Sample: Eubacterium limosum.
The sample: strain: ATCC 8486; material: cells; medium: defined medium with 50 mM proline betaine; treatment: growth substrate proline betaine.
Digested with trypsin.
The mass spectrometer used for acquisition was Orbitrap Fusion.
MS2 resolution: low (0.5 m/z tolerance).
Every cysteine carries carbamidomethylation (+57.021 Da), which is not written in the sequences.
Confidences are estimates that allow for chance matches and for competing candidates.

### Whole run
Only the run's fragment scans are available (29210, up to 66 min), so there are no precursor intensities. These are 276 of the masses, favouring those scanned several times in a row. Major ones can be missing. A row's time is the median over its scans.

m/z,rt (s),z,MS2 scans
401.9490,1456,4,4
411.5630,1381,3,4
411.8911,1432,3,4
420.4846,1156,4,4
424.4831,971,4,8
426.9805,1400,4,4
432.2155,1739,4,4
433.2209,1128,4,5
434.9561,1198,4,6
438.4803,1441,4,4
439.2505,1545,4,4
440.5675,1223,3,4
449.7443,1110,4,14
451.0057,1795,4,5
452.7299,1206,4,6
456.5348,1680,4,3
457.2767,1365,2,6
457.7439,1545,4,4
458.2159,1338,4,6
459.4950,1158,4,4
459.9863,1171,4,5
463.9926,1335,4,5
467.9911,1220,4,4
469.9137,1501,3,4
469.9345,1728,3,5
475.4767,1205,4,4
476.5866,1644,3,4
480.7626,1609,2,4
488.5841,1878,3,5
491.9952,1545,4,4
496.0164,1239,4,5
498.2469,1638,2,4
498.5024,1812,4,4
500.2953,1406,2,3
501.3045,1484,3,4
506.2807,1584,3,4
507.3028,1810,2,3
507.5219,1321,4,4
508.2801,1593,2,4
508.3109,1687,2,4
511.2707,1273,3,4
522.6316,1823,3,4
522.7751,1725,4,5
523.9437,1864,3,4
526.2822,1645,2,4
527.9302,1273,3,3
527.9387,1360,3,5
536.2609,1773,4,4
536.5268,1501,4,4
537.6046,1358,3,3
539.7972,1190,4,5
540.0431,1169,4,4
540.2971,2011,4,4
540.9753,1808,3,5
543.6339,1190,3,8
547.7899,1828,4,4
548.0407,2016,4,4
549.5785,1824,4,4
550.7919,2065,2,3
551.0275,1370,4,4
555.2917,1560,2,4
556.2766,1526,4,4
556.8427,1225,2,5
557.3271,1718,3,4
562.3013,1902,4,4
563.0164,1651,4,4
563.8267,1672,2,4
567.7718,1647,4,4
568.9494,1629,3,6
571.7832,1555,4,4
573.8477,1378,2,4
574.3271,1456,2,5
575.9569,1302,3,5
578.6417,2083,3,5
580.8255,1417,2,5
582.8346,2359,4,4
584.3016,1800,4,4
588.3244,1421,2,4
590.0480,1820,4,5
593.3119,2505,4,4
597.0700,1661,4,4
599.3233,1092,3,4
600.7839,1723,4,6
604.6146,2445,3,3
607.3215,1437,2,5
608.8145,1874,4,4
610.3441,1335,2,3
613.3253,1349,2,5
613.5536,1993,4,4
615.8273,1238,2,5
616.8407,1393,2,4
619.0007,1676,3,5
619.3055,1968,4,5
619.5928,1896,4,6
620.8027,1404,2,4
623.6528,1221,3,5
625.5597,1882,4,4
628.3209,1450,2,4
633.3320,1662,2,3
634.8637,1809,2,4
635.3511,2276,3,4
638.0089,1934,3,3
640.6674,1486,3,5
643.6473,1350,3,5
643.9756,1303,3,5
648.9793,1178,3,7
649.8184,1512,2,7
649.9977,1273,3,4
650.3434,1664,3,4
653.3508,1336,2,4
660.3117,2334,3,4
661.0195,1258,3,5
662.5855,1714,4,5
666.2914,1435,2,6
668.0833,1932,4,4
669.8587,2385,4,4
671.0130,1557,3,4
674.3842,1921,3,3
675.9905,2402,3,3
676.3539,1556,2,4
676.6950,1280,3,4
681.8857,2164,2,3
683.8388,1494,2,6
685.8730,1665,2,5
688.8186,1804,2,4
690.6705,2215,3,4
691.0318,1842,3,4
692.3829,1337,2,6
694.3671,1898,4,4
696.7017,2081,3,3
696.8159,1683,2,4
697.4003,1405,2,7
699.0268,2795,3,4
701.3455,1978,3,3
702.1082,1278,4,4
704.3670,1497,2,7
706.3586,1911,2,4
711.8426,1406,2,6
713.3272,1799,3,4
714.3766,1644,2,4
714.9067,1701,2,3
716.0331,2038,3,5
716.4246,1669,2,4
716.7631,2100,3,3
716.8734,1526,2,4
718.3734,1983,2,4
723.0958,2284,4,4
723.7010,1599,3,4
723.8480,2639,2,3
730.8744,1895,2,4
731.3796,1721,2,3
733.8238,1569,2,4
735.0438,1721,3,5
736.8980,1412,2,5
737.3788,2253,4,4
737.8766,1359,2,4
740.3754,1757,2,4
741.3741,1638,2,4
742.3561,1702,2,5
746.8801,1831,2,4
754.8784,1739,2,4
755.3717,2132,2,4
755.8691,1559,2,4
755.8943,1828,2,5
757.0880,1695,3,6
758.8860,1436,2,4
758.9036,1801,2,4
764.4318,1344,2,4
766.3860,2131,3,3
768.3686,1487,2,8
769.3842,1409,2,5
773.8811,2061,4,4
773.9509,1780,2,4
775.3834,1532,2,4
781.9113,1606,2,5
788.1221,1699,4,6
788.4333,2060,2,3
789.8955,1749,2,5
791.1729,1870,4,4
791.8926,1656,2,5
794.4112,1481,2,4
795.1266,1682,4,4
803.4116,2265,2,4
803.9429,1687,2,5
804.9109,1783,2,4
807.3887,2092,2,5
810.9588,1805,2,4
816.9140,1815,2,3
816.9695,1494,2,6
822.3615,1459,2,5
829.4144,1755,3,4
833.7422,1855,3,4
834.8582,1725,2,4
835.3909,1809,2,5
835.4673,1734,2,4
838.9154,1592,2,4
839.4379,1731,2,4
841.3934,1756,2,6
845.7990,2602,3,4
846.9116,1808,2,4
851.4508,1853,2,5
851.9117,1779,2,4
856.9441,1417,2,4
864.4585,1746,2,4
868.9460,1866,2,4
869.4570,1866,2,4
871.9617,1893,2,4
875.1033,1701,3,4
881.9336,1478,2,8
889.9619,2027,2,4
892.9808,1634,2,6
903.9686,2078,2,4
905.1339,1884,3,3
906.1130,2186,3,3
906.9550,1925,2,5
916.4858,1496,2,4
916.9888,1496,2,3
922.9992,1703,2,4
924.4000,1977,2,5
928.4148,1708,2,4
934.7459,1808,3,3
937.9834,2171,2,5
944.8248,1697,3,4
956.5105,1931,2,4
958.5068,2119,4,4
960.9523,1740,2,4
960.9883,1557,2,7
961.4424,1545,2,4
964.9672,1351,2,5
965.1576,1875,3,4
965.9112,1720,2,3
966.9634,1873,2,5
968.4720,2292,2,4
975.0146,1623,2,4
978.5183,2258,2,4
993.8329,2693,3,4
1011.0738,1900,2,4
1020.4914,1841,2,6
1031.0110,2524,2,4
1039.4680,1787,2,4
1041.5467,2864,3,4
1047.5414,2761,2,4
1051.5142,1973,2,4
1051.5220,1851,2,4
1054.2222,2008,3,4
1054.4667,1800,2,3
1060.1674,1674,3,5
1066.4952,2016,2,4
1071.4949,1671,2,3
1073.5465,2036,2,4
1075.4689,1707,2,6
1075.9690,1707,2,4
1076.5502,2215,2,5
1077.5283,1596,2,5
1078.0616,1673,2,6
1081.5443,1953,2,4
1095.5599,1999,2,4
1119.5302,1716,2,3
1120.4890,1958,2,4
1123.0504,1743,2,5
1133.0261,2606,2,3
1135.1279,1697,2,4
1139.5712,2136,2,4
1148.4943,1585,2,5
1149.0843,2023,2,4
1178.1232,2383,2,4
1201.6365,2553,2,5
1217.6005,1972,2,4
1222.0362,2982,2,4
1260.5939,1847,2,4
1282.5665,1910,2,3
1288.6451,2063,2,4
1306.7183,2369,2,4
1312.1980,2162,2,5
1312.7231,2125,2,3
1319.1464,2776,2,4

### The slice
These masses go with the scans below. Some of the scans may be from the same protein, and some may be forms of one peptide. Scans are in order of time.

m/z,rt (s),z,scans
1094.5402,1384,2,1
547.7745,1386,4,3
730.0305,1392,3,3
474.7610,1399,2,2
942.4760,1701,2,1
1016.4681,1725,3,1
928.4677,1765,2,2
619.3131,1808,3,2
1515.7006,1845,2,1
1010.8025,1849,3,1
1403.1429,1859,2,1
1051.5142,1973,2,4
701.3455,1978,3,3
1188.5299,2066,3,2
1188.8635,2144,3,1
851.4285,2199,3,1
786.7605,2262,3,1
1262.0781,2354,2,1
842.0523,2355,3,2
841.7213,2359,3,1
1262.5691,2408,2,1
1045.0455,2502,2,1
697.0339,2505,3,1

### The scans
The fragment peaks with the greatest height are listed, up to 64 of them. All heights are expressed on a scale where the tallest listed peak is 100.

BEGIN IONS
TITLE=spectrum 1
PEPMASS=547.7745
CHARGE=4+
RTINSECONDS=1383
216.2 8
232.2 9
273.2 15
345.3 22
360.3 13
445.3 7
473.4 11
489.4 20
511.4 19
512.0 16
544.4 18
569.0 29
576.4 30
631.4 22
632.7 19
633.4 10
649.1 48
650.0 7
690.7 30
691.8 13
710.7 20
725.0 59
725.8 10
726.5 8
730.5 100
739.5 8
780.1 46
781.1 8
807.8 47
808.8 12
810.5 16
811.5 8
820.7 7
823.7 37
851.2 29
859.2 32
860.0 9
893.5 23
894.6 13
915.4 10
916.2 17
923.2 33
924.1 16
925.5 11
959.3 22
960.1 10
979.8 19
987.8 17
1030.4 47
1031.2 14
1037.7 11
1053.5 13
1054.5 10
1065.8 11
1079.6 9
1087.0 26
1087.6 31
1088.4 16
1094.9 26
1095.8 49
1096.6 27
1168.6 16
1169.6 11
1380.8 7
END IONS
Shortlist:
#1 VVGSESYADKDKDFSAQLTK (prob. 90%)
Source protein: ABC transporter substrate-binding protein (B2M23_08740, A0AAC9W369)
Annotated peaks:
489.4,y4
1037.7,y9
859.2,y15^2
923.2,y16^2 +E
576.4,b11^2
725.0,y13-H2O^2
631.4,b12-H2O^2

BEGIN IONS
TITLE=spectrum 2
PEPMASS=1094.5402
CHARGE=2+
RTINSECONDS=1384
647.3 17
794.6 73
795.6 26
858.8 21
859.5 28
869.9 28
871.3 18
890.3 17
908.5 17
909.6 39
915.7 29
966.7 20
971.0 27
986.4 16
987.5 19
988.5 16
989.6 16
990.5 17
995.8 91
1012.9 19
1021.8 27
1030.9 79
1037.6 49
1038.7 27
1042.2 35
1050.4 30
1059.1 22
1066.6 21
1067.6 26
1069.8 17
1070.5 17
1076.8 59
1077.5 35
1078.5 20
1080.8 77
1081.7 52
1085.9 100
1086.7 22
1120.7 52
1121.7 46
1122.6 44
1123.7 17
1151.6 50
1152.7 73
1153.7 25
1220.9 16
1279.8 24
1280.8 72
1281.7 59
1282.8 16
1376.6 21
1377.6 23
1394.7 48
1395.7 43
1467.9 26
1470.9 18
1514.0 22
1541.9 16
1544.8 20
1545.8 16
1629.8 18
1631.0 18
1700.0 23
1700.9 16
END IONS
Shortlist:
#1 VVGSESYADKDKDFSAQLTK (prob. 99%)
Source protein: ABC transporter substrate-binding protein (B2M23_08740, A0AAC9W369)
Annotated peaks:
647.3,y6
794.6,y7 +F
909.6,y8 +D
1037.6,y9 +K
1152.7,y10 +D
1280.8,y11 +K
1629.8,y14 +YAD
995.8,y18^2
908.5,b9
1151.6,b11 +KD
1279.8,b12 +K
1394.7,b13 +D
1541.9,b14 +F
971.0,b18^2
1376.6,b13-H2O
1377.6,b13-NH3
1700.0,b16 or y15-NH3
1085.9,precursor-H2O^2
795.6,y7 isotope
1038.7,y9 isotope
1153.7,y10 isotope
1281.7,y11 isotope
1631.0,y14 isotope

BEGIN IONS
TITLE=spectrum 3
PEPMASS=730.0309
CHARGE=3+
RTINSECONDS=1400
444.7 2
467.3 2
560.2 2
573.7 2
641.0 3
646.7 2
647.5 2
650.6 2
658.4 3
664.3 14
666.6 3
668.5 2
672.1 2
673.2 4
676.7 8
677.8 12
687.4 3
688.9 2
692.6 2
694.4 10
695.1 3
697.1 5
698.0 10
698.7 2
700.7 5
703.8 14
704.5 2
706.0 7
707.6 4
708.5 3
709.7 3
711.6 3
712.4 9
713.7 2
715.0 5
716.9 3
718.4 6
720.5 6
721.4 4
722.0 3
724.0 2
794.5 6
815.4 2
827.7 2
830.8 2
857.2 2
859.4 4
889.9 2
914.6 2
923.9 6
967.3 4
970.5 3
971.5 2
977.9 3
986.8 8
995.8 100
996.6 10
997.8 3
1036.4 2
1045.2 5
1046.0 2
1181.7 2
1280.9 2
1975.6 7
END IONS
Shortlist:
#1 VVGSESYADKDKDFSAQLTK (prob. 99%)
Source protein: ABC transporter substrate-binding protein (B2M23_08740, A0AAC9W369)
Annotated peaks:
794.5,y7
641.0,y11^2
698.7,y12^2 +D
967.3,y17^2
995.8,y18^2 +G
664.3,y18^3
1045.2,y19^2 +V
1036.4,b10
698.0,b13^2 +DKD
694.4,a7

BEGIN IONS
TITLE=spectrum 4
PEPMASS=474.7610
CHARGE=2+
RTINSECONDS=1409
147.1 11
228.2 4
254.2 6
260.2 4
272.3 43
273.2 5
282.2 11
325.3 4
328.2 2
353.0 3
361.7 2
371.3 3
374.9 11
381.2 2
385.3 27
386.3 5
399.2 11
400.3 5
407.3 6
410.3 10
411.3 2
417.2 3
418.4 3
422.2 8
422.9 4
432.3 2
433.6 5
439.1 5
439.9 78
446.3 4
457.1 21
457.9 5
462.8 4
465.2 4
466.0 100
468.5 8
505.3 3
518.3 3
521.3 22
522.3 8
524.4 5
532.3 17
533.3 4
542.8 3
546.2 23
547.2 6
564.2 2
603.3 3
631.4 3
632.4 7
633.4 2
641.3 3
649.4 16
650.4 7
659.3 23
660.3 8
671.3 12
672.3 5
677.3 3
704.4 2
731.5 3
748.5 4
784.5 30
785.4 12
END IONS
Shortlist:
#1 EAVQNFIK (prob. 99%)
Source protein: ABC transporter substrate-binding protein (B2M23_08740, A0AAC9W369)
Annotated peaks:
147.1,y1 +K
260.2,y2 +I
407.3,y3 +F
521.3,y4 +N
649.4,y5 +Q
748.5,y6 +V
374.9,y6^2
632.4,y5-NH3
731.5,y6-NH3
282.2,b3-H2O
671.3,b6-H2O
784.5,b7-H2O
272.3,a3
410.3,y7^2 or b4-H2O
466.0,precursor-H2O^2
522.3,y4 isotope
633.4,y5-NH3 isotope
650.4,y5 isotope

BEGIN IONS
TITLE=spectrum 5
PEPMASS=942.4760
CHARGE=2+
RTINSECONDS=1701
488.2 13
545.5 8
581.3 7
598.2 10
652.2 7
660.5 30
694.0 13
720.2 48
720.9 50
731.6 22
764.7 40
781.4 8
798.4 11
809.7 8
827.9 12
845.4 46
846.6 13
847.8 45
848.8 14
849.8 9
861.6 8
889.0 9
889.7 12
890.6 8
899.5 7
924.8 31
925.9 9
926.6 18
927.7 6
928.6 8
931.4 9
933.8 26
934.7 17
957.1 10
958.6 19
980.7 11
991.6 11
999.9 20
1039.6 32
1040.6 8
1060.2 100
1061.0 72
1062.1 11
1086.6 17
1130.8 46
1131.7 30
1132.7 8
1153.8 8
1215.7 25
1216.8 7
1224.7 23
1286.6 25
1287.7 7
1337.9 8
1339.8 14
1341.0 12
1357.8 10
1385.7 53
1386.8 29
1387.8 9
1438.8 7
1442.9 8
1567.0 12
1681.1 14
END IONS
Shortlist:
#1 NGIELAAEQINAN[Deamidated]GGINGK (prob. 98%)
Source protein: ABC transporter substrate-binding protein (B2M23_08740, A0AAC9W369)
Annotated peaks:
488.2,y5
545.5,y6 +G
660.5,y7 +N[Deamidated]
731.6,y8 +A
845.4,y9 +N
958.6,y10 +I
1086.6,y11 +Q
1215.7,y12 +E
1286.6,y13 +A
1357.8,y14 +A
598.2,b6
798.4,b8 +AE
926.6,b9 +Q
1039.6,b10 +I
1153.8,b11 +N
1224.7,b12 +A
1339.8,b13 +N[Deamidated]
1567.0,b16 +GGI
1681.1,b17 +N
581.3,b6-NH3
652.2,b7-NH3
781.4,b8-NH3
933.8,precursor-H2O^2
927.7,b9 isotope
1040.6,b10 isotope
1216.8,y12 isotope
1287.7,y13 isotope
1341.0,b13 isotope

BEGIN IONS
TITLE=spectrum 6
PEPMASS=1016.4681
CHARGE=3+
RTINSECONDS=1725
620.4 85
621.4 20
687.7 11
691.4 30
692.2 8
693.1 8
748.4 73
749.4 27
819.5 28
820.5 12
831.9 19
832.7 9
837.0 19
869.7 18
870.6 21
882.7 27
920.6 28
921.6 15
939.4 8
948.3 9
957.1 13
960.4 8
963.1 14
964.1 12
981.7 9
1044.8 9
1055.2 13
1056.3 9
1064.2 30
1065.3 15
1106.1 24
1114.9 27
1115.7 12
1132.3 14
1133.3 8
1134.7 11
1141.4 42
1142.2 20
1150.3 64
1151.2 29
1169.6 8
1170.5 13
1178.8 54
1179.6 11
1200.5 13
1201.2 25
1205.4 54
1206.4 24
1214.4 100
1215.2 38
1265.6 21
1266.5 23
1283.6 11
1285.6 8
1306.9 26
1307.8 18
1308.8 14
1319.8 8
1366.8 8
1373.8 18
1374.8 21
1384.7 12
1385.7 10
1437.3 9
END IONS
Shortlist:
#1 EM[Oxidation]AHDDNMPILTPTSTAADVTAGAPNSFR with an M+1 precursor (prob. 50%)
#2 EMAHDDNM[Oxidation]PILTPTSTAADVTAGAPNSFR with an M+1 precursor (prob. 35%)
Positional isomers that this scan does not fully resolve.
Source protein: ABC transporter substrate-binding protein (B2M23_08740, A0AAC9W369)
Annotated peaks (first sequence):
620.4,y5
691.4,y6 +A
748.4,y7 +G
819.5,y8 +A
920.6,y9 +T
1134.7,y11 +DV
831.9,y17^2
882.7,y18^2 +T
960.4,b8
1170.5,b10 +PI
1283.6,b11 +L
1384.7,b12 +T
957.1,b18^2
1064.2,b20^2 +DV
1114.9,b21^2 +T
1150.3,b22^2 +A
1178.8,b23^2 +G
1214.4,b24^2 +A
1319.8,b26^2 +PN
1265.6,b11-H2O
1266.5,b11-NH3
1366.8,b12-H2O
1055.2,b20-H2O^2
621.4,y5 isotope
692.2,y6 isotope
749.4,y7 isotope
820.5,y8 isotope

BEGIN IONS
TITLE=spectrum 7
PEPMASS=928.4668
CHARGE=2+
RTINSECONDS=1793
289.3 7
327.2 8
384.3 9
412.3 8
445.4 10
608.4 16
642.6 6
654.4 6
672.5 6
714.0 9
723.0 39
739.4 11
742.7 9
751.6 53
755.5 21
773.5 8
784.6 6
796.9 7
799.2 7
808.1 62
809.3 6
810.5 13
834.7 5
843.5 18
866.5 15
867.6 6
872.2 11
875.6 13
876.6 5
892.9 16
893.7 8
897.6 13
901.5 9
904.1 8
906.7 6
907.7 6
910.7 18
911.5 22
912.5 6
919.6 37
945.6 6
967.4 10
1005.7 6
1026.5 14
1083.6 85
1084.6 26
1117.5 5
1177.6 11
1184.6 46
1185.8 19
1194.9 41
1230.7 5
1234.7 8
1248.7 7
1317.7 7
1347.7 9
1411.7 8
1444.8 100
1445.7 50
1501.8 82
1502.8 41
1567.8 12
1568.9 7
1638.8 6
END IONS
Shortlist:
#1 IGALGPYTGDTAMYGVAAK (prob. 99%)
Source protein: ABC transporter substrate-binding protein (B2M23_08740, A0AAC9W369)
Annotated peaks:
289.3,y3 +AAK
445.4,y5 +GV
608.4,y6 +Y
739.4,y7 +M
810.5,y8 +A
911.5,y9 +T
1026.5,y10 +D
1083.6,y11 +G
1184.6,y12 +T
1347.7,y13 +Y
1444.8,y14 +P
723.0,y14^2
1501.8,y15 +G
751.6,y15^2
808.1,y16^2 +L
843.5,y17^2 +A
872.2,y18^2 +G
412.3,b5
672.5,b7 +PY
773.5,b8 +T
945.6,b10 +GD
1117.5,b12 +TA
1248.7,b13 +M
1411.7,b14 +Y
1567.8,b16 +GV
1638.8,b17 +A
714.0,y14-H2O^2
654.4,b7-H2O
755.5,b8-H2O
1230.7,b13-H2O
327.2,a4
384.3,a5
919.6,precursor-H2O^2
912.5,y9 isotope
1084.6,y11 isotope
1185.8,y12 isotope
1445.7,y14 isotope
1502.8,y15 isotope
1568.9,b16 isotope

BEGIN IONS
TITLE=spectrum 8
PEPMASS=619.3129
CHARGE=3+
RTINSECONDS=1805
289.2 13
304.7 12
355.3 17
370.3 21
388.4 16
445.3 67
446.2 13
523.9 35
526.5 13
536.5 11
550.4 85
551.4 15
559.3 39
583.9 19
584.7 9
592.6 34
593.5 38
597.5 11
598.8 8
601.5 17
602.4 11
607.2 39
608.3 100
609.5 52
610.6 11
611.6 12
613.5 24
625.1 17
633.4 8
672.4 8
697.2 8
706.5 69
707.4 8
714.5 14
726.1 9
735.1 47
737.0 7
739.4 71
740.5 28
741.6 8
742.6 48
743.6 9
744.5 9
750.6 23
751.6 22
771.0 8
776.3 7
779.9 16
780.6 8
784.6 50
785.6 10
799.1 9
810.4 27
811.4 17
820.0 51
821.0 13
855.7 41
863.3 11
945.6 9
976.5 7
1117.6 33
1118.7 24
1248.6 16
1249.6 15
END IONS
Same neutral mass as scan 7, in a different charge state and at about the same time. The peaks in common include scan 7's b10, b12, b13, y3, y5, y6, y7 and y8.
Shortlist:
#1 IGALGPYTGDTAMYGVAAK (prob. 99%)
Source protein: ABC transporter substrate-binding protein (B2M23_08740, A0AAC9W369)
Annotated peaks:
289.2,y3 +AAK
388.4,y4 +V
445.3,y5 +G
608.3,y6 +Y
304.7,y6^2
739.4,y7 +M
810.4,y8 +A
592.6,y12^2
355.3,b4
672.4,b7 +GPY
945.6,b10 +TGD
523.9,b11^2 +T
1117.6,b12 +A
559.3,b12^2
1248.6,b13 +M
625.1,b13^2
706.5,b14^2 +Y
735.1,b15^2 +G
784.6,b16^2 +V
820.0,b17^2 +A
855.7,b18^2 +A
583.9,y12-H2O^2
550.4,b12-H2O^2
726.1,b15-H2O^2
370.3,y7^2 or y4-H2O
613.5,precursor-H2O^3
446.2,y5 isotope
609.5,y6 isotope
740.5,y7 isotope
811.4,y8 isotope
1118.7,b12 isotope
1249.6,b13 isotope

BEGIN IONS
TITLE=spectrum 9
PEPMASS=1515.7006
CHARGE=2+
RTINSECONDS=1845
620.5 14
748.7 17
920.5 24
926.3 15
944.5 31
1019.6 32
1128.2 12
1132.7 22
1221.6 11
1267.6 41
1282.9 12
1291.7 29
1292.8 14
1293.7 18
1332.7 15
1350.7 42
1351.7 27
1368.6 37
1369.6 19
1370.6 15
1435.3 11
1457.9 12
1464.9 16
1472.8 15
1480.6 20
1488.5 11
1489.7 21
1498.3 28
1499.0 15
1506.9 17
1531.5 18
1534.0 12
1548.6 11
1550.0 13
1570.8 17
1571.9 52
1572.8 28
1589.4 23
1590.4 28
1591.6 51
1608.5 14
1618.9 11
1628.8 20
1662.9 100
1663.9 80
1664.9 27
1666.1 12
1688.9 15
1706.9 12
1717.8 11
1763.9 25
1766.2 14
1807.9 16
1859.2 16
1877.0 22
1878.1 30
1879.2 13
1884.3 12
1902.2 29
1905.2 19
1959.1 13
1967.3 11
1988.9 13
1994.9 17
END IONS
Shortlist:
#1 EMAHDDNMPILTPTSTAADVTAGAPNSFR (prob. 90%)
Source protein: ABC transporter substrate-binding protein (B2M23_08740, A0AAC9W369)
Annotated peaks:
620.5,y5
920.5,y9
1019.6,y10 +V
1662.9,y17
1763.9,y18 +T
1877.0,y19 +L
944.5,b8
1267.6,b11 +PIL
1368.6,b12 +T
926.3,b8-H2O
1548.6,b14-H2O
1807.9,b17-H2O
1994.9,b19-NH3
1506.9,precursor-H2O^2
1369.6,b12 isotope
1663.9,y17 isotope
1878.1,y19 isotope

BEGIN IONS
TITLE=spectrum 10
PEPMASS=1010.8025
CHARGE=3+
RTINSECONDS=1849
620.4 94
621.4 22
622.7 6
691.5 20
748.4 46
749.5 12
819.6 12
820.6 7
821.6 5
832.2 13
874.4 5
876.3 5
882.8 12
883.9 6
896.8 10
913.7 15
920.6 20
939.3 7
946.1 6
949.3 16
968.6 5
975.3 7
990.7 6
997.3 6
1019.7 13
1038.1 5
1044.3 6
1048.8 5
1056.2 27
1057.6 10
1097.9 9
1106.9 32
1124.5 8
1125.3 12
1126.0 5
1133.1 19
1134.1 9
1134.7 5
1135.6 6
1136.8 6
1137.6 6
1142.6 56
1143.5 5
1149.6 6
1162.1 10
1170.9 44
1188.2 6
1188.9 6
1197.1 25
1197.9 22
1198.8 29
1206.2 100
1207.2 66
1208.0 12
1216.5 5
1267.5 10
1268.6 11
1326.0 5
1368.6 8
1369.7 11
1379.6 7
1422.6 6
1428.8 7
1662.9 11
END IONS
The same neutral mass as scan 9, at another charge and at about the same time. Shared peaks include that scan's b11, b12, y5, y9, y10 and y17.
Shortlist:
#1 EMAHDDNMPILTPTSTAADVTAGAPNSFR (prob. 90%)
Source protein: ABC transporter substrate-binding protein (B2M23_08740, A0AAC9W369)
Annotated peaks:
620.4,y5
691.5,y6 +A
748.4,y7 +G
819.6,y8 +A
920.6,y9 +T
1019.7,y10 +V
1134.7,y11 +D
1662.9,y17
832.2,y17^2
882.8,y18^2 +T
939.3,y19^2 +L
1044.3,y21^2 +PI
1267.5,b11
1368.6,b12 +T
913.7,b17^2
949.3,b18^2 +A
1056.2,b20^2 +DV
1106.9,b21^2 +T
1170.9,b23^2 +AG
1206.2,b24^2 +A
1428.8,b28^2
1137.6,b10-NH3
1133.1,b22-H2O^2
1197.1,b24-H2O^2
621.4,y5 isotope
749.5,y7 isotope
820.6,y8 isotope

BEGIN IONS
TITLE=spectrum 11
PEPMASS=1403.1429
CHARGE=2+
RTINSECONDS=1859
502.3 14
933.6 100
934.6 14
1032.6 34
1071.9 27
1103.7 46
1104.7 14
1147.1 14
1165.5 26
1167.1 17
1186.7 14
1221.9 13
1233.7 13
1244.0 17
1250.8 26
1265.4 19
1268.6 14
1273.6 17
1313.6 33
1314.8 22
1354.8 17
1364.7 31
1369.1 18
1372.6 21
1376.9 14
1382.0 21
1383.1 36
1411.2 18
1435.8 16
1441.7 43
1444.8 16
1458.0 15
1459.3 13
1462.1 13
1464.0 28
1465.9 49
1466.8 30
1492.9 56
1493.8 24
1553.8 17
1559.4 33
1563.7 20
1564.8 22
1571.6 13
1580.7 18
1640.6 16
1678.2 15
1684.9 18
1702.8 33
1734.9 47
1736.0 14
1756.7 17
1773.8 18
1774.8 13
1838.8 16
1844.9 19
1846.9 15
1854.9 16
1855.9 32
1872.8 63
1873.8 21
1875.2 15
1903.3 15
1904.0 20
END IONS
Shortlist:
#1 VCYLDEYQGNAGANFAVSTENGGLGAK (prob. 90%)
Source protein: ABC transporter substrate-binding protein (B2M23_08740, A0AAC9W369)
Annotated peaks:
502.3,y6
933.6,y10
1032.6,y11 +V
1103.7,y12 +A
1250.8,y13 +F
1364.7,y14 +N
1435.8,y15 +A
1492.9,y16 +G
1563.7,y17 +A
1734.9,y19 +GN
1273.6,y25^2
1313.6,b11
1441.7,b13 +GA
1702.8,b15 +NF
1773.8,b16 +A
1872.8,b17 +V
1233.7,y13-NH3
1684.9,b15-H2O
1854.9,b17-H2O
1855.9,b17-NH3
1844.9,y20-H2O or a17
934.6,y10 isotope
1104.7,y12 isotope
1314.8,b11 isotope
1493.8,y16 isotope
1564.8,y17 isotope
1736.0,y19 isotope
1774.8,b16 isotope
1873.8,b17 isotope

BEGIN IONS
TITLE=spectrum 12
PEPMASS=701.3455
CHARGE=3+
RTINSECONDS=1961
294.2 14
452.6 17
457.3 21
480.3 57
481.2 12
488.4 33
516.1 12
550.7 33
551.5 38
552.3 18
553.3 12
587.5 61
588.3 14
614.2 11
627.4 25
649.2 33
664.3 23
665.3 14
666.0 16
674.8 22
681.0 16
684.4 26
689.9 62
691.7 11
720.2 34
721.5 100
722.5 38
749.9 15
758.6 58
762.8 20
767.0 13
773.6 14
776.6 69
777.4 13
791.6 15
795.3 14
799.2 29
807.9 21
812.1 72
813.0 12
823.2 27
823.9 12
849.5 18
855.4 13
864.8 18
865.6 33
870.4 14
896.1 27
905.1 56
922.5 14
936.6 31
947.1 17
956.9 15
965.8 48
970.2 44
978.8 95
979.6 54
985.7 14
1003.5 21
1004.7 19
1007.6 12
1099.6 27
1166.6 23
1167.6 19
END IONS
Shortlist:
#1 TAAMLVNSGSAYSQGLADAFK (prob. 99%)
Source protein: ABC transporter substrate-binding protein (B2M23_08740, A0AAC9W369)
Annotated peaks:
294.2,y2 +FK
480.3,y4 +DA
551.5,y5 +A
721.5,y7 +GL
849.5,y8 +Q
936.6,y9 +S
1099.6,y10 +Y
550.7,y10^2
758.6,y15^2
807.9,y16^2 +V
864.8,y17^2 +L
965.8,y19^2 +AM
488.4,b5
587.5,b6 +V
1003.5,b11
1166.6,b12 +Y
627.4,b13^2 +S
691.7,b14^2 +Q
720.2,b15^2 +G
776.6,b16^2 +L
812.1,b17^2 +A
905.1,b19^2 +DA
978.8,b20^2 +F
896.1,b19-H2O^2
481.2,y4 isotope
588.3,b6 isotope
722.5,y7 isotope
1167.6,b12 isotope

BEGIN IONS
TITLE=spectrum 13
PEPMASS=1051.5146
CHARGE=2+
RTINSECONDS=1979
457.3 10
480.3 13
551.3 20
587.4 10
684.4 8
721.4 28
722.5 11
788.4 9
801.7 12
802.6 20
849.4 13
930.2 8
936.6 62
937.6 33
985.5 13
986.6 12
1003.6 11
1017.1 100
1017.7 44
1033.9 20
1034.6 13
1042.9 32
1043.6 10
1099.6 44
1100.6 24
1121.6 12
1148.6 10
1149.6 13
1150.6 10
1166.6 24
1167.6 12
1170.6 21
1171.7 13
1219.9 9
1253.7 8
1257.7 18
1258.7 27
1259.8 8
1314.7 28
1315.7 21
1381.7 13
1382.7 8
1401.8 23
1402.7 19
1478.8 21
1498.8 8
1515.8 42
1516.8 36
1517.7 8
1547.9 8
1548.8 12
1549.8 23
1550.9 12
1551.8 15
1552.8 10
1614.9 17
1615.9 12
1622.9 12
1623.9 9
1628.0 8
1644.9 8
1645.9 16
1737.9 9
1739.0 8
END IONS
The same neutral mass as scan 12, at another charge and at about the same time. The peaks in common include that scan's b11, b12, y4, y5, y7, y8, y9 and y10.
Shortlist:
#1 TAAMLVNSGSAYSQGLADAFK (prob. 99%)
Source protein: ABC transporter substrate-binding protein (B2M23_08740, A0AAC9W369)
Annotated peaks:
480.3,y4
551.3,y5 +A
721.4,y7 +GL
849.4,y8 +Q
936.6,y9 +S
1099.6,y10 +Y
1170.6,y11 +A
1257.7,y12 +S
1314.7,y13 +G
1401.8,y14 +S
1515.8,y15 +N
1614.9,y16 +V
930.2,y18^2 +ML
587.4,b6
788.4,b8 +NS
1003.6,b11 +GSA
1166.6,b12 +Y
1253.7,b13 +S
1381.7,b14 +Q
1551.8,b16 +GL
1622.9,b17 +A
1737.9,b18 +D
1498.8,y15-NH3
684.4,b7-NH3
985.5,b11-H2O
1148.6,b12-H2O
1149.6,b12-NH3
1042.9,precursor-H2O^2
722.5,y7 isotope
937.6,y9 isotope
1100.6,y10 isotope
1150.6,b12-NH3 isotope
1167.6,b12 isotope
1171.7,y11 isotope
1315.7,y13 isotope
1382.7,b14 isotope
1402.7,y14 isotope
1516.8,y15 isotope
1552.8,b16 isotope
1615.9,y16 isotope
1623.9,b17 isotope
1739.0,b18 isotope

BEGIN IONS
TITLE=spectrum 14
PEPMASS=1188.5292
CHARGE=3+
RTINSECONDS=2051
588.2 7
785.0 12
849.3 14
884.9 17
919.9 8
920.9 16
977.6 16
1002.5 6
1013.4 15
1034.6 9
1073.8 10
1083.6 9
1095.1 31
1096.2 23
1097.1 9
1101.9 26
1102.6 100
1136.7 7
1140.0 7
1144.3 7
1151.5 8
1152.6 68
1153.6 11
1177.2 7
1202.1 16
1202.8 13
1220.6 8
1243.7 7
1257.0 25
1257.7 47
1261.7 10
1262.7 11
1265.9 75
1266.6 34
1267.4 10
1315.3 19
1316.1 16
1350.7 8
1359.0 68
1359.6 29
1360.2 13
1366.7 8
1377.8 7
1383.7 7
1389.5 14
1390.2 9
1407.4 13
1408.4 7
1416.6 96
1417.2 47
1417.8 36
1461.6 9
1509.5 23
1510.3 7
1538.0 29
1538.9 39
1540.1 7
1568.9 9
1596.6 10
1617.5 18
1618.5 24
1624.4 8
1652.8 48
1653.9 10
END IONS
Shortlist:
#1 FIGGDGWDSVQVDYADAAQGQYFANHYAADSPK (prob. 99%)
Source protein: ABC transporter substrate-binding protein (B2M23_08740, A0AAC9W369)
Annotated peaks:
588.2,y6
1002.5,y9 +NHY
1220.6,y11 +FA
1383.7,y12 +Y
1568.9,y14 +GQ
785.0,y14^2
884.9,y16^2 +AQ
919.9,y17^2 +A
977.6,y18^2 +D
1013.4,y19^2 +A
1265.9,y23^2
1315.3,y24^2 +V
1359.0,y25^2 +S
1416.6,y26^2 +D
1509.5,y27^2 +W
1538.0,y28^2 +G
1101.9,y31^3 +GGD
1034.6,b10
1261.7,b12 +QV
1617.5,b30^2
1366.7,y12-NH3
1243.7,b12-H2O
1359.6,b13-NH3
1407.4,b26^2 or y26-H2O^2

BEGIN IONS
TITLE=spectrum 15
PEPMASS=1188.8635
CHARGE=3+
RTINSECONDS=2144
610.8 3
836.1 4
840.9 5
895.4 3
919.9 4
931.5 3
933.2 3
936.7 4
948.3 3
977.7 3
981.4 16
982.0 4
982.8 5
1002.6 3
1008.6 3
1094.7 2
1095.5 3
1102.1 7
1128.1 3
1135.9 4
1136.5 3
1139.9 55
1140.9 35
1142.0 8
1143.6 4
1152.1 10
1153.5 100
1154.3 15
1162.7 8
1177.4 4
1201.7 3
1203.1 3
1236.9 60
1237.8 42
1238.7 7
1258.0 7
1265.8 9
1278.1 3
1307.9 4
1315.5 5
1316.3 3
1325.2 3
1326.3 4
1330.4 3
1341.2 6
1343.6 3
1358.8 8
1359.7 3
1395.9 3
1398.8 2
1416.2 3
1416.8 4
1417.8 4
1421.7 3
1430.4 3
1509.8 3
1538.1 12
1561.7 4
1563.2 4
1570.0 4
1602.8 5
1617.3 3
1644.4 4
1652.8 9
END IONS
Shortlist:
#1 FIGGDGWDSVQVDYADAAQGQYFANHYAADSPK with an M+1 precursor (prob. 85%)
#2 something else (prob. 15%)
Source protein: ABC transporter substrate-binding protein (B2M23_08740, A0AAC9W369)
Annotated peaks:
1002.6,y9
919.9,y17^2
977.7,y18^2 +D
1094.7,y20^2 +YA
1152.1,y21^2 +D
1201.7,y22^2 +V
1265.8,y23^2 +Q
1358.8,y25^2 +SV
1416.2,y26^2 +D
1538.1,y28^2 +GW
1139.9,y32^3
1162.7,b11
1617.3,b30^2
1236.9,b23-H2O^2

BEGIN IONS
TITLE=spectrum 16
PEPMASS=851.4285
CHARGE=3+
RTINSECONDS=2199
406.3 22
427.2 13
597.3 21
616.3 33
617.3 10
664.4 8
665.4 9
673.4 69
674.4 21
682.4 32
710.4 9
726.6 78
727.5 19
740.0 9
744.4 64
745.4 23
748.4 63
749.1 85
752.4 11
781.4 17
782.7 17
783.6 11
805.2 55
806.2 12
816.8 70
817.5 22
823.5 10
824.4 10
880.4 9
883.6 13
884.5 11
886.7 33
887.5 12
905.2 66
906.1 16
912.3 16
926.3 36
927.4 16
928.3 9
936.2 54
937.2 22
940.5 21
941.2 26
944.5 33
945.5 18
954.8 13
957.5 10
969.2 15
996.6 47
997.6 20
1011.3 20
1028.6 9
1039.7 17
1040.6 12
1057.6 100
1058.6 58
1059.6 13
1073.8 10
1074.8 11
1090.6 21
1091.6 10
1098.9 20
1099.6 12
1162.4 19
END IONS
Shortlist:
#1 ELNPEVVYIPDYYNVAGPIMQK (prob. 90%)
Source protein: ABC transporter substrate-binding protein (B2M23_08740, A0AAC9W369)
Annotated peaks:
406.3,y3 +MQK
616.3,y5 +PI
673.4,y6 +G
744.4,y7 +A
957.5,y9 +NV
748.4,y13^2
805.2,y14^2 +I
886.7,y15^2 +Y
936.2,y16^2 +V
1098.9,y19^2 +PEV
682.4,b6
781.4,b7 +V
944.5,b8 +Y
1057.6,b9 +I
905.2,b15^2
969.2,b17^2 +AG
664.4,b6-H2O
665.4,b6-NH3
940.5,b16^2 or y9-NH3
617.3,y5 isotope
674.4,y6 isotope
745.4,y7 isotope
945.5,b8 isotope
1058.6,b9 isotope

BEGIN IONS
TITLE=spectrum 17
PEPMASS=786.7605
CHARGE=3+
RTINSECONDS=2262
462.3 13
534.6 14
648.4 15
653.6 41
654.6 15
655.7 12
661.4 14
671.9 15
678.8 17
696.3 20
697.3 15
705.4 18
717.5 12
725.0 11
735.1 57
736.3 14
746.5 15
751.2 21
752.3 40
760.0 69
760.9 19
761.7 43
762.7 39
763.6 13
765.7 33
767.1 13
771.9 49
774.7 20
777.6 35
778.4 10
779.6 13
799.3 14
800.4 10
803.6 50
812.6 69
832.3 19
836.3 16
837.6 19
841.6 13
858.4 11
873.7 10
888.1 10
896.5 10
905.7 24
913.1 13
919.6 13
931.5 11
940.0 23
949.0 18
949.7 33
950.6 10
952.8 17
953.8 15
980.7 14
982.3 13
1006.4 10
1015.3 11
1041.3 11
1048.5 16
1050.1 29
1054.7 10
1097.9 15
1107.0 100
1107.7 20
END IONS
Shortlist:
#1 LRDQDGVVAIVGSVLTGESMAIK (prob. 99%)
Source protein: ABC transporter substrate-binding protein (B2M23_08740, A0AAC9W369)
Annotated peaks:
735.1,y7
836.3,y8 +T
1048.5,y10 +VL
837.6,y17^2
705.4,b14^2
761.7,b15^2 +L
812.6,b16^2 +T
949.0,b19^2 +GES
1050.1,b21^2 +MA
1107.0,b22^2 +I
736.3,y7 isotope

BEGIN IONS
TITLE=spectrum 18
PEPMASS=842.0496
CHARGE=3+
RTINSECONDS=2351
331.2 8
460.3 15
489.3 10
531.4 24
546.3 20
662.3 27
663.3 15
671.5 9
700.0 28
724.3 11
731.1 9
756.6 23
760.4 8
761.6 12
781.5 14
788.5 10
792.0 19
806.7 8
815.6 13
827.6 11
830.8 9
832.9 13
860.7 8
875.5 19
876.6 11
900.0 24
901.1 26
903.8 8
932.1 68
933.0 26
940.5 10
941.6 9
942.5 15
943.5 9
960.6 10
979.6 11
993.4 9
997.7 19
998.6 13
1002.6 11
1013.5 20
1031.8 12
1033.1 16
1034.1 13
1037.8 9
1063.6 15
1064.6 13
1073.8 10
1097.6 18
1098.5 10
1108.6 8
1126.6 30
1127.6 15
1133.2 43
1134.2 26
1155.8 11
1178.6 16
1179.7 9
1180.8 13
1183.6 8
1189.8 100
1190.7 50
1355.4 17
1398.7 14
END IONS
Shortlist:
#1 YSEAAN[Deamidated]SFAALGYDGMNVMAEAIK (prob. 90%)
Source protein: ABC transporter substrate-binding protein (B2M23_08740, A0AAC9W369)
Annotated peaks:
331.2,y3 +AIK
460.3,y4 +E
531.4,y5 +A
662.3,y6 +M
761.6,y7 +V
875.5,y8 +N
1063.6,y10 +GM
1178.6,y11 +D
671.5,y12^2 +Y
1398.7,y13 +G
700.0,y13^2
756.6,y14^2 +L
792.0,y15^2 +A
827.6,y16^2 +A
901.1,y17^2 +F
1037.8,y20^2 +AN[Deamidated]S
724.3,b7
942.5,b9 +FA
1013.5,b10 +A
1126.6,b11 +L
1183.6,b12 +G
932.1,b18^2
997.7,b19^2 +M
1033.1,b20^2 +A
1097.6,b21^2 +E
1133.2,b22^2 +A
1189.8,b23^2 +I
1108.6,b11-H2O
663.3,y6 isotope
876.6,y8 isotope
943.5,b9 isotope
1064.6,y10 isotope
1127.6,b11 isotope
1179.7,y11 isotope

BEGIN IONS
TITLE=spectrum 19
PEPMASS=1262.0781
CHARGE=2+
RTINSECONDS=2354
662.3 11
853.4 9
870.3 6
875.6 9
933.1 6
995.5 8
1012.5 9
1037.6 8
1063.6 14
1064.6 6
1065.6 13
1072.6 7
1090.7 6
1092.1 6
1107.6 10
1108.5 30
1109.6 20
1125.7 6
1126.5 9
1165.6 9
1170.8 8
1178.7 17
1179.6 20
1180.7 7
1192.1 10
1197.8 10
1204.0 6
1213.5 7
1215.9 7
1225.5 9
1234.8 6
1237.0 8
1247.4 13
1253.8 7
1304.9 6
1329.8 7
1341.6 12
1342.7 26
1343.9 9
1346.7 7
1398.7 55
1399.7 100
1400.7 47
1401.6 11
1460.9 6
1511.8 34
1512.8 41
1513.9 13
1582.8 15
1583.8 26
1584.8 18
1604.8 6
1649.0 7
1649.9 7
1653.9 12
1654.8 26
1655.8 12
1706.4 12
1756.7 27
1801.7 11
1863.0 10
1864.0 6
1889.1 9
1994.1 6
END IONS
Against scan 18, the neutral mass is about 0.99 Da lighter. The peaks in common include that scan's y6, y8, y10, y11 and y13.
Shortlist:
#1 YSEAANSFAALGYDGMNVMAEAIK (prob. 90%)
Source protein: ABC transporter substrate-binding protein (B2M23_08740, A0AAC9W369)
Annotated peaks:
662.3,y6
875.6,y8 +NV
1063.6,y10 +GM
1178.7,y11 +D
1341.6,y12 +Y
1398.7,y13 +G
1511.8,y14 +L
1582.8,y15 +A
1653.9,y16 +A
1072.6,y21^2
870.3,b8
1012.5,b10 +AA
1125.7,b11 +L
853.4,b8-NH3
995.5,b10-NH3
1107.6,b11-H2O
1108.5,b11-NH3
1165.6,b12-NH3
1064.6,y10 isotope
1109.6,b11-NH3 isotope

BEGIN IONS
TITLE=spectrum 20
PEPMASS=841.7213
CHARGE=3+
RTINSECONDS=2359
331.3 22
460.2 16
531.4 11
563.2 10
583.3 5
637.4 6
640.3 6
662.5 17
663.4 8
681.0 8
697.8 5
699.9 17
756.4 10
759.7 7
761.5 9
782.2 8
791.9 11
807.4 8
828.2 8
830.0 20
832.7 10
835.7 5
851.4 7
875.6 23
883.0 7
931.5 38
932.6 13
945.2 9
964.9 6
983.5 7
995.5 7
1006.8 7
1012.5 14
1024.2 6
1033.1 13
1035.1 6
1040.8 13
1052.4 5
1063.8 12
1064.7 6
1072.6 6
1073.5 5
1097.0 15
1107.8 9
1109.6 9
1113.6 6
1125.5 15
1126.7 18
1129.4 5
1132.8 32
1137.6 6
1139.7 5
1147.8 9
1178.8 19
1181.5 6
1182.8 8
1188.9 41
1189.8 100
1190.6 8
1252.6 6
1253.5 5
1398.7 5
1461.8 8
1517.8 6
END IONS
Same neutral mass as scan 19, in a different charge state and at about the same time. The peaks in common include scan 19's b10, b11, y6, y8, y11, y13 and y21^2.
Shortlist:
#1 YSEAANSFAALGYDGMNVMAEAIK (prob. 99%)
Source protein: ABC transporter substrate-binding protein (B2M23_08740, A0AAC9W369)
Annotated peaks:
331.3,y3 +AIK
460.2,y4 +E
531.4,y5 +A
662.5,y6 +M
761.5,y7 +V
875.6,y8 +N
1178.8,y11 +DGM
1398.7,y13 +GY
699.9,y13^2
756.4,y14^2 +L
791.9,y15^2 +A
1072.6,y21^2
1012.5,b10
1125.5,b11 +L
1182.8,b12 +G
1517.8,b15 +YDG
931.5,b18^2 +MNV
1097.0,b21^2 +MAE
1132.8,b22^2 +A
1188.9,b23^2 +I
995.5,b10-NH3
1063.8,y10 or y21-H2O^2
663.4,y6 isotope

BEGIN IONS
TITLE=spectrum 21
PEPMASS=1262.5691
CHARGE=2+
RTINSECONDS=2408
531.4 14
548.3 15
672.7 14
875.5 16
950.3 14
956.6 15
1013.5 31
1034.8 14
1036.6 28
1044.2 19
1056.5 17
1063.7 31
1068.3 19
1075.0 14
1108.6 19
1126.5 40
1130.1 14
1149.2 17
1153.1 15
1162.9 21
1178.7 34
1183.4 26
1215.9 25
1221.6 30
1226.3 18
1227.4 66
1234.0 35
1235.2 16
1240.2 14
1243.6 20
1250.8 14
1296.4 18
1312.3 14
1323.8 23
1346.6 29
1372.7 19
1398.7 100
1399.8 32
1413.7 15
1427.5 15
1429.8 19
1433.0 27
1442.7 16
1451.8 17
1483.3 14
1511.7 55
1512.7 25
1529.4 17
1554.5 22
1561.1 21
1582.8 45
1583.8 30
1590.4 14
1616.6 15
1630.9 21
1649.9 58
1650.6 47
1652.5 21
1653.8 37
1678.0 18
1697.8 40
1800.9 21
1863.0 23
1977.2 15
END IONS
Same neutral mass as scan 18, in a different charge state. Shared peaks include that scan's b10, b11, b12, y5, y8, y10, y11 and y13.
Shortlist:
#1 YSEAAN[Deamidated]SFAALGYDGMNVMAEAIK (prob. 75%)
#2 something else (prob. 25%)
Source protein: ABC transporter substrate-binding protein (B2M23_08740, A0AAC9W369), if the peptide is right
Annotated peaks:
531.4,y5
875.5,y8 +NVM
1063.7,y10 +GM
1178.7,y11 +D
1398.7,y13 +GY
1511.7,y14 +L
1582.8,y15 +A
1653.8,y16 +A
1800.9,y17 +F
1013.5,b10
1126.5,b11 +L
1183.4,b12 +G
1346.6,b13 +Y
1649.9,b16 +DGM
1863.0,b18 +NV
1108.6,b11-H2O
1399.8,y13 isotope
1512.7,y14 isotope
1583.8,y15 isotope

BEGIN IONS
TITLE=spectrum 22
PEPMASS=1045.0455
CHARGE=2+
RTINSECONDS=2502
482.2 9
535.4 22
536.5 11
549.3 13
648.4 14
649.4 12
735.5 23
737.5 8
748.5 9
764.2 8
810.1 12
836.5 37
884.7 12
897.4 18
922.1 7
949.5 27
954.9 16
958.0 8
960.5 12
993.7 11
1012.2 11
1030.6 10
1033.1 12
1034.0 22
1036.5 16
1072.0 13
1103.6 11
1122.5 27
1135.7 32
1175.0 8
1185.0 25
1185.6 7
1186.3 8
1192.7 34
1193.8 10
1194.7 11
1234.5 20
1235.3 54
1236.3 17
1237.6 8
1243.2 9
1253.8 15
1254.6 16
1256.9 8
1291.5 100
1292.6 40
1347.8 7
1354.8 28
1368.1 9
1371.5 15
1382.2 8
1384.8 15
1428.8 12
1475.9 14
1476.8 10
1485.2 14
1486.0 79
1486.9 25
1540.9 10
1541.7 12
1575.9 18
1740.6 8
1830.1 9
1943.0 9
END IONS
Shortlist:
#1 DQDGVVAIVGSVLTGESMAIK (prob. 99%)
Source protein: ABC transporter substrate-binding protein (B2M23_08740, A0AAC9W369)
Annotated peaks:
549.3,y5
735.5,y7 +GE
836.5,y8 +T
949.5,y9 +L
1135.7,y11 +SV
1192.7,y12 +G
1475.9,y15 +AIV
897.4,b9
1253.8,b13
1354.8,b14 +T
1540.9,b16 +GE
1830.1,b19 +SMA
1943.0,b20 +I
1193.8,y12 isotope
1476.8,y15 isotope
1541.7,b16 isotope

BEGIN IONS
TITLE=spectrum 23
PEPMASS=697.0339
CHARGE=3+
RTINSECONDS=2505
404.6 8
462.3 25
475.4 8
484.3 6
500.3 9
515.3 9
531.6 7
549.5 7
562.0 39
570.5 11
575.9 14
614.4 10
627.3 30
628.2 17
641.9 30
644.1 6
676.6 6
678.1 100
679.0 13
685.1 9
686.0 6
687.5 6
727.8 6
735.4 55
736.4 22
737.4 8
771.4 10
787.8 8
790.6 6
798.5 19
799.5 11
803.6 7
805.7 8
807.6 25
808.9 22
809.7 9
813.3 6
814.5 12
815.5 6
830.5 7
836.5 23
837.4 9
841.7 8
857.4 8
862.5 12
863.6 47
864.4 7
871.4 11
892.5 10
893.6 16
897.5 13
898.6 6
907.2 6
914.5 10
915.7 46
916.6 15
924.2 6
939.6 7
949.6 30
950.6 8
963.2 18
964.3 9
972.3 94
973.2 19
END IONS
Same neutral mass as scan 22, at another charge and at about the same time. Shared peaks include scan 22's b9, y5, y7, y8 and y9.
Shortlist:
#1 DQDGVVAIVGSVLTGESMAIK (prob. 99%)
Source protein: ABC transporter substrate-binding protein (B2M23_08740, A0AAC9W369)
Annotated peaks:
462.3,y4
549.5,y5 +S
735.4,y7 +GE
836.5,y8 +T
949.6,y9 +L
475.4,y9^2
515.3,b5
614.4,b6 +V
798.5,b8 +AI
897.5,b9 +V
627.3,b13^2
678.1,b14^2 +T
814.5,b17^2 +GES
915.7,b19^2 +MA
972.3,b20^2 +I
562.0,b12-H2O^2
963.2,b20-H2O^2
736.4,y7 isotope
799.5,b8 isotope
837.4,y8 isotope
898.6,b9 isotope
950.6,y9 isotope

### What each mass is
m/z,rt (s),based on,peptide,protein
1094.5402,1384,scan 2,VVGSESYADKDKDFSAQLTK,ABC transporter substrate-binding protein (A0AAC9W369)
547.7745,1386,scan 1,VVGSESYADKDKDFSAQLTK,ABC transporter substrate-binding protein (A0AAC9W369)
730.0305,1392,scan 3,VVGSESYADKDKDFSAQLTK,ABC transporter substrate-binding protein (A0AAC9W369)
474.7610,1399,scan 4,EAVQNFIK,ABC transporter substrate-binding protein (A0AAC9W369)
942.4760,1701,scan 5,NGIELAAEQINAN[Deamidated]GGINGK,ABC transporter substrate-binding protein (A0AAC9W369)
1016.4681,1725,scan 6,EM[Oxidation]AHDDNMPILTPTSTAADVTAGAPNSFR with an M+1 precursor (site uncertain),ABC transporter substrate-binding protein (A0AAC9W369)
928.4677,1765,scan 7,IGALGPYTGDTAMYGVAAK,ABC transporter substrate-binding protein (A0AAC9W369)
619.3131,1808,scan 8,IGALGPYTGDTAMYGVAAK,ABC transporter substrate-binding protein (A0AAC9W369)
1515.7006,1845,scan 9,EMAHDDNMPILTPTSTAADVTAGAPNSFR,ABC transporter substrate-binding protein (A0AAC9W369)
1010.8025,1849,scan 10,EMAHDDNMPILTPTSTAADVTAGAPNSFR,ABC transporter substrate-binding protein (A0AAC9W369)
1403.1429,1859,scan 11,VCYLDEYQGNAGANFAVSTENGGLGAK,ABC transporter substrate-binding protein (A0AAC9W369)
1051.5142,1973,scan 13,TAAMLVNSGSAYSQGLADAFK,ABC transporter substrate-binding protein (A0AAC9W369)
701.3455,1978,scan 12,TAAMLVNSGSAYSQGLADAFK,ABC transporter substrate-binding protein (A0AAC9W369)
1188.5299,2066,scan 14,FIGGDGWDSVQVDYADAAQGQYFANHYAADSPK,ABC transporter substrate-binding protein (A0AAC9W369)
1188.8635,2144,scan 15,FIGGDGWDSVQVDYADAAQGQYFANHYAADSPK with an M+1 precursor,ABC transporter substrate-binding protein (A0AAC9W369)
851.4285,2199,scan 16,ELNPEVVYIPDYYNVAGPIMQK,ABC transporter substrate-binding protein (A0AAC9W369)
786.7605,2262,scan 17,LRDQDGVVAIVGSVLTGESMAIK,ABC transporter substrate-binding protein (A0AAC9W369)
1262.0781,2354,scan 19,YSEAANSFAALGYDGMNVMAEAIK,ABC transporter substrate-binding protein (A0AAC9W369)
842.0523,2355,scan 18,YSEAAN[Deamidated]SFAALGYDGMNVMAEAIK,ABC transporter substrate-binding protein (A0AAC9W369)
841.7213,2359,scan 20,YSEAANSFAALGYDGMNVMAEAIK,ABC transporter substrate-binding protein (A0AAC9W369)
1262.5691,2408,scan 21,YSEAAN[Deamidated]SFAALGYDGMNVMAEAIK (uncertain),"ABC transporter substrate-binding protein (A0AAC9W369), if the peptide is right"
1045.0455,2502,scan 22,DQDGVVAIVGSVLTGESMAIK,ABC transporter substrate-binding protein (A0AAC9W369)
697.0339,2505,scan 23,DQDGVVAIVGSVLTGESMAIK,ABC transporter substrate-binding protein (A0AAC9W369)

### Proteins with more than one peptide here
- Scans 1, 2, 3, 4, 5, 6, 7, 8, 9, 10, 11, 12, 13, 14, 15, 16, 17, 18, 19, 20, 22 and 23: 12 peptides of ABC transporter substrate-binding protein (B2M23_08740, A0AAC9W369). These scans cover residues 38-75, 98-197, 207-226, 229-250, 260-300 and 306-329 of its 388 residues. Scan 21 may belong here too.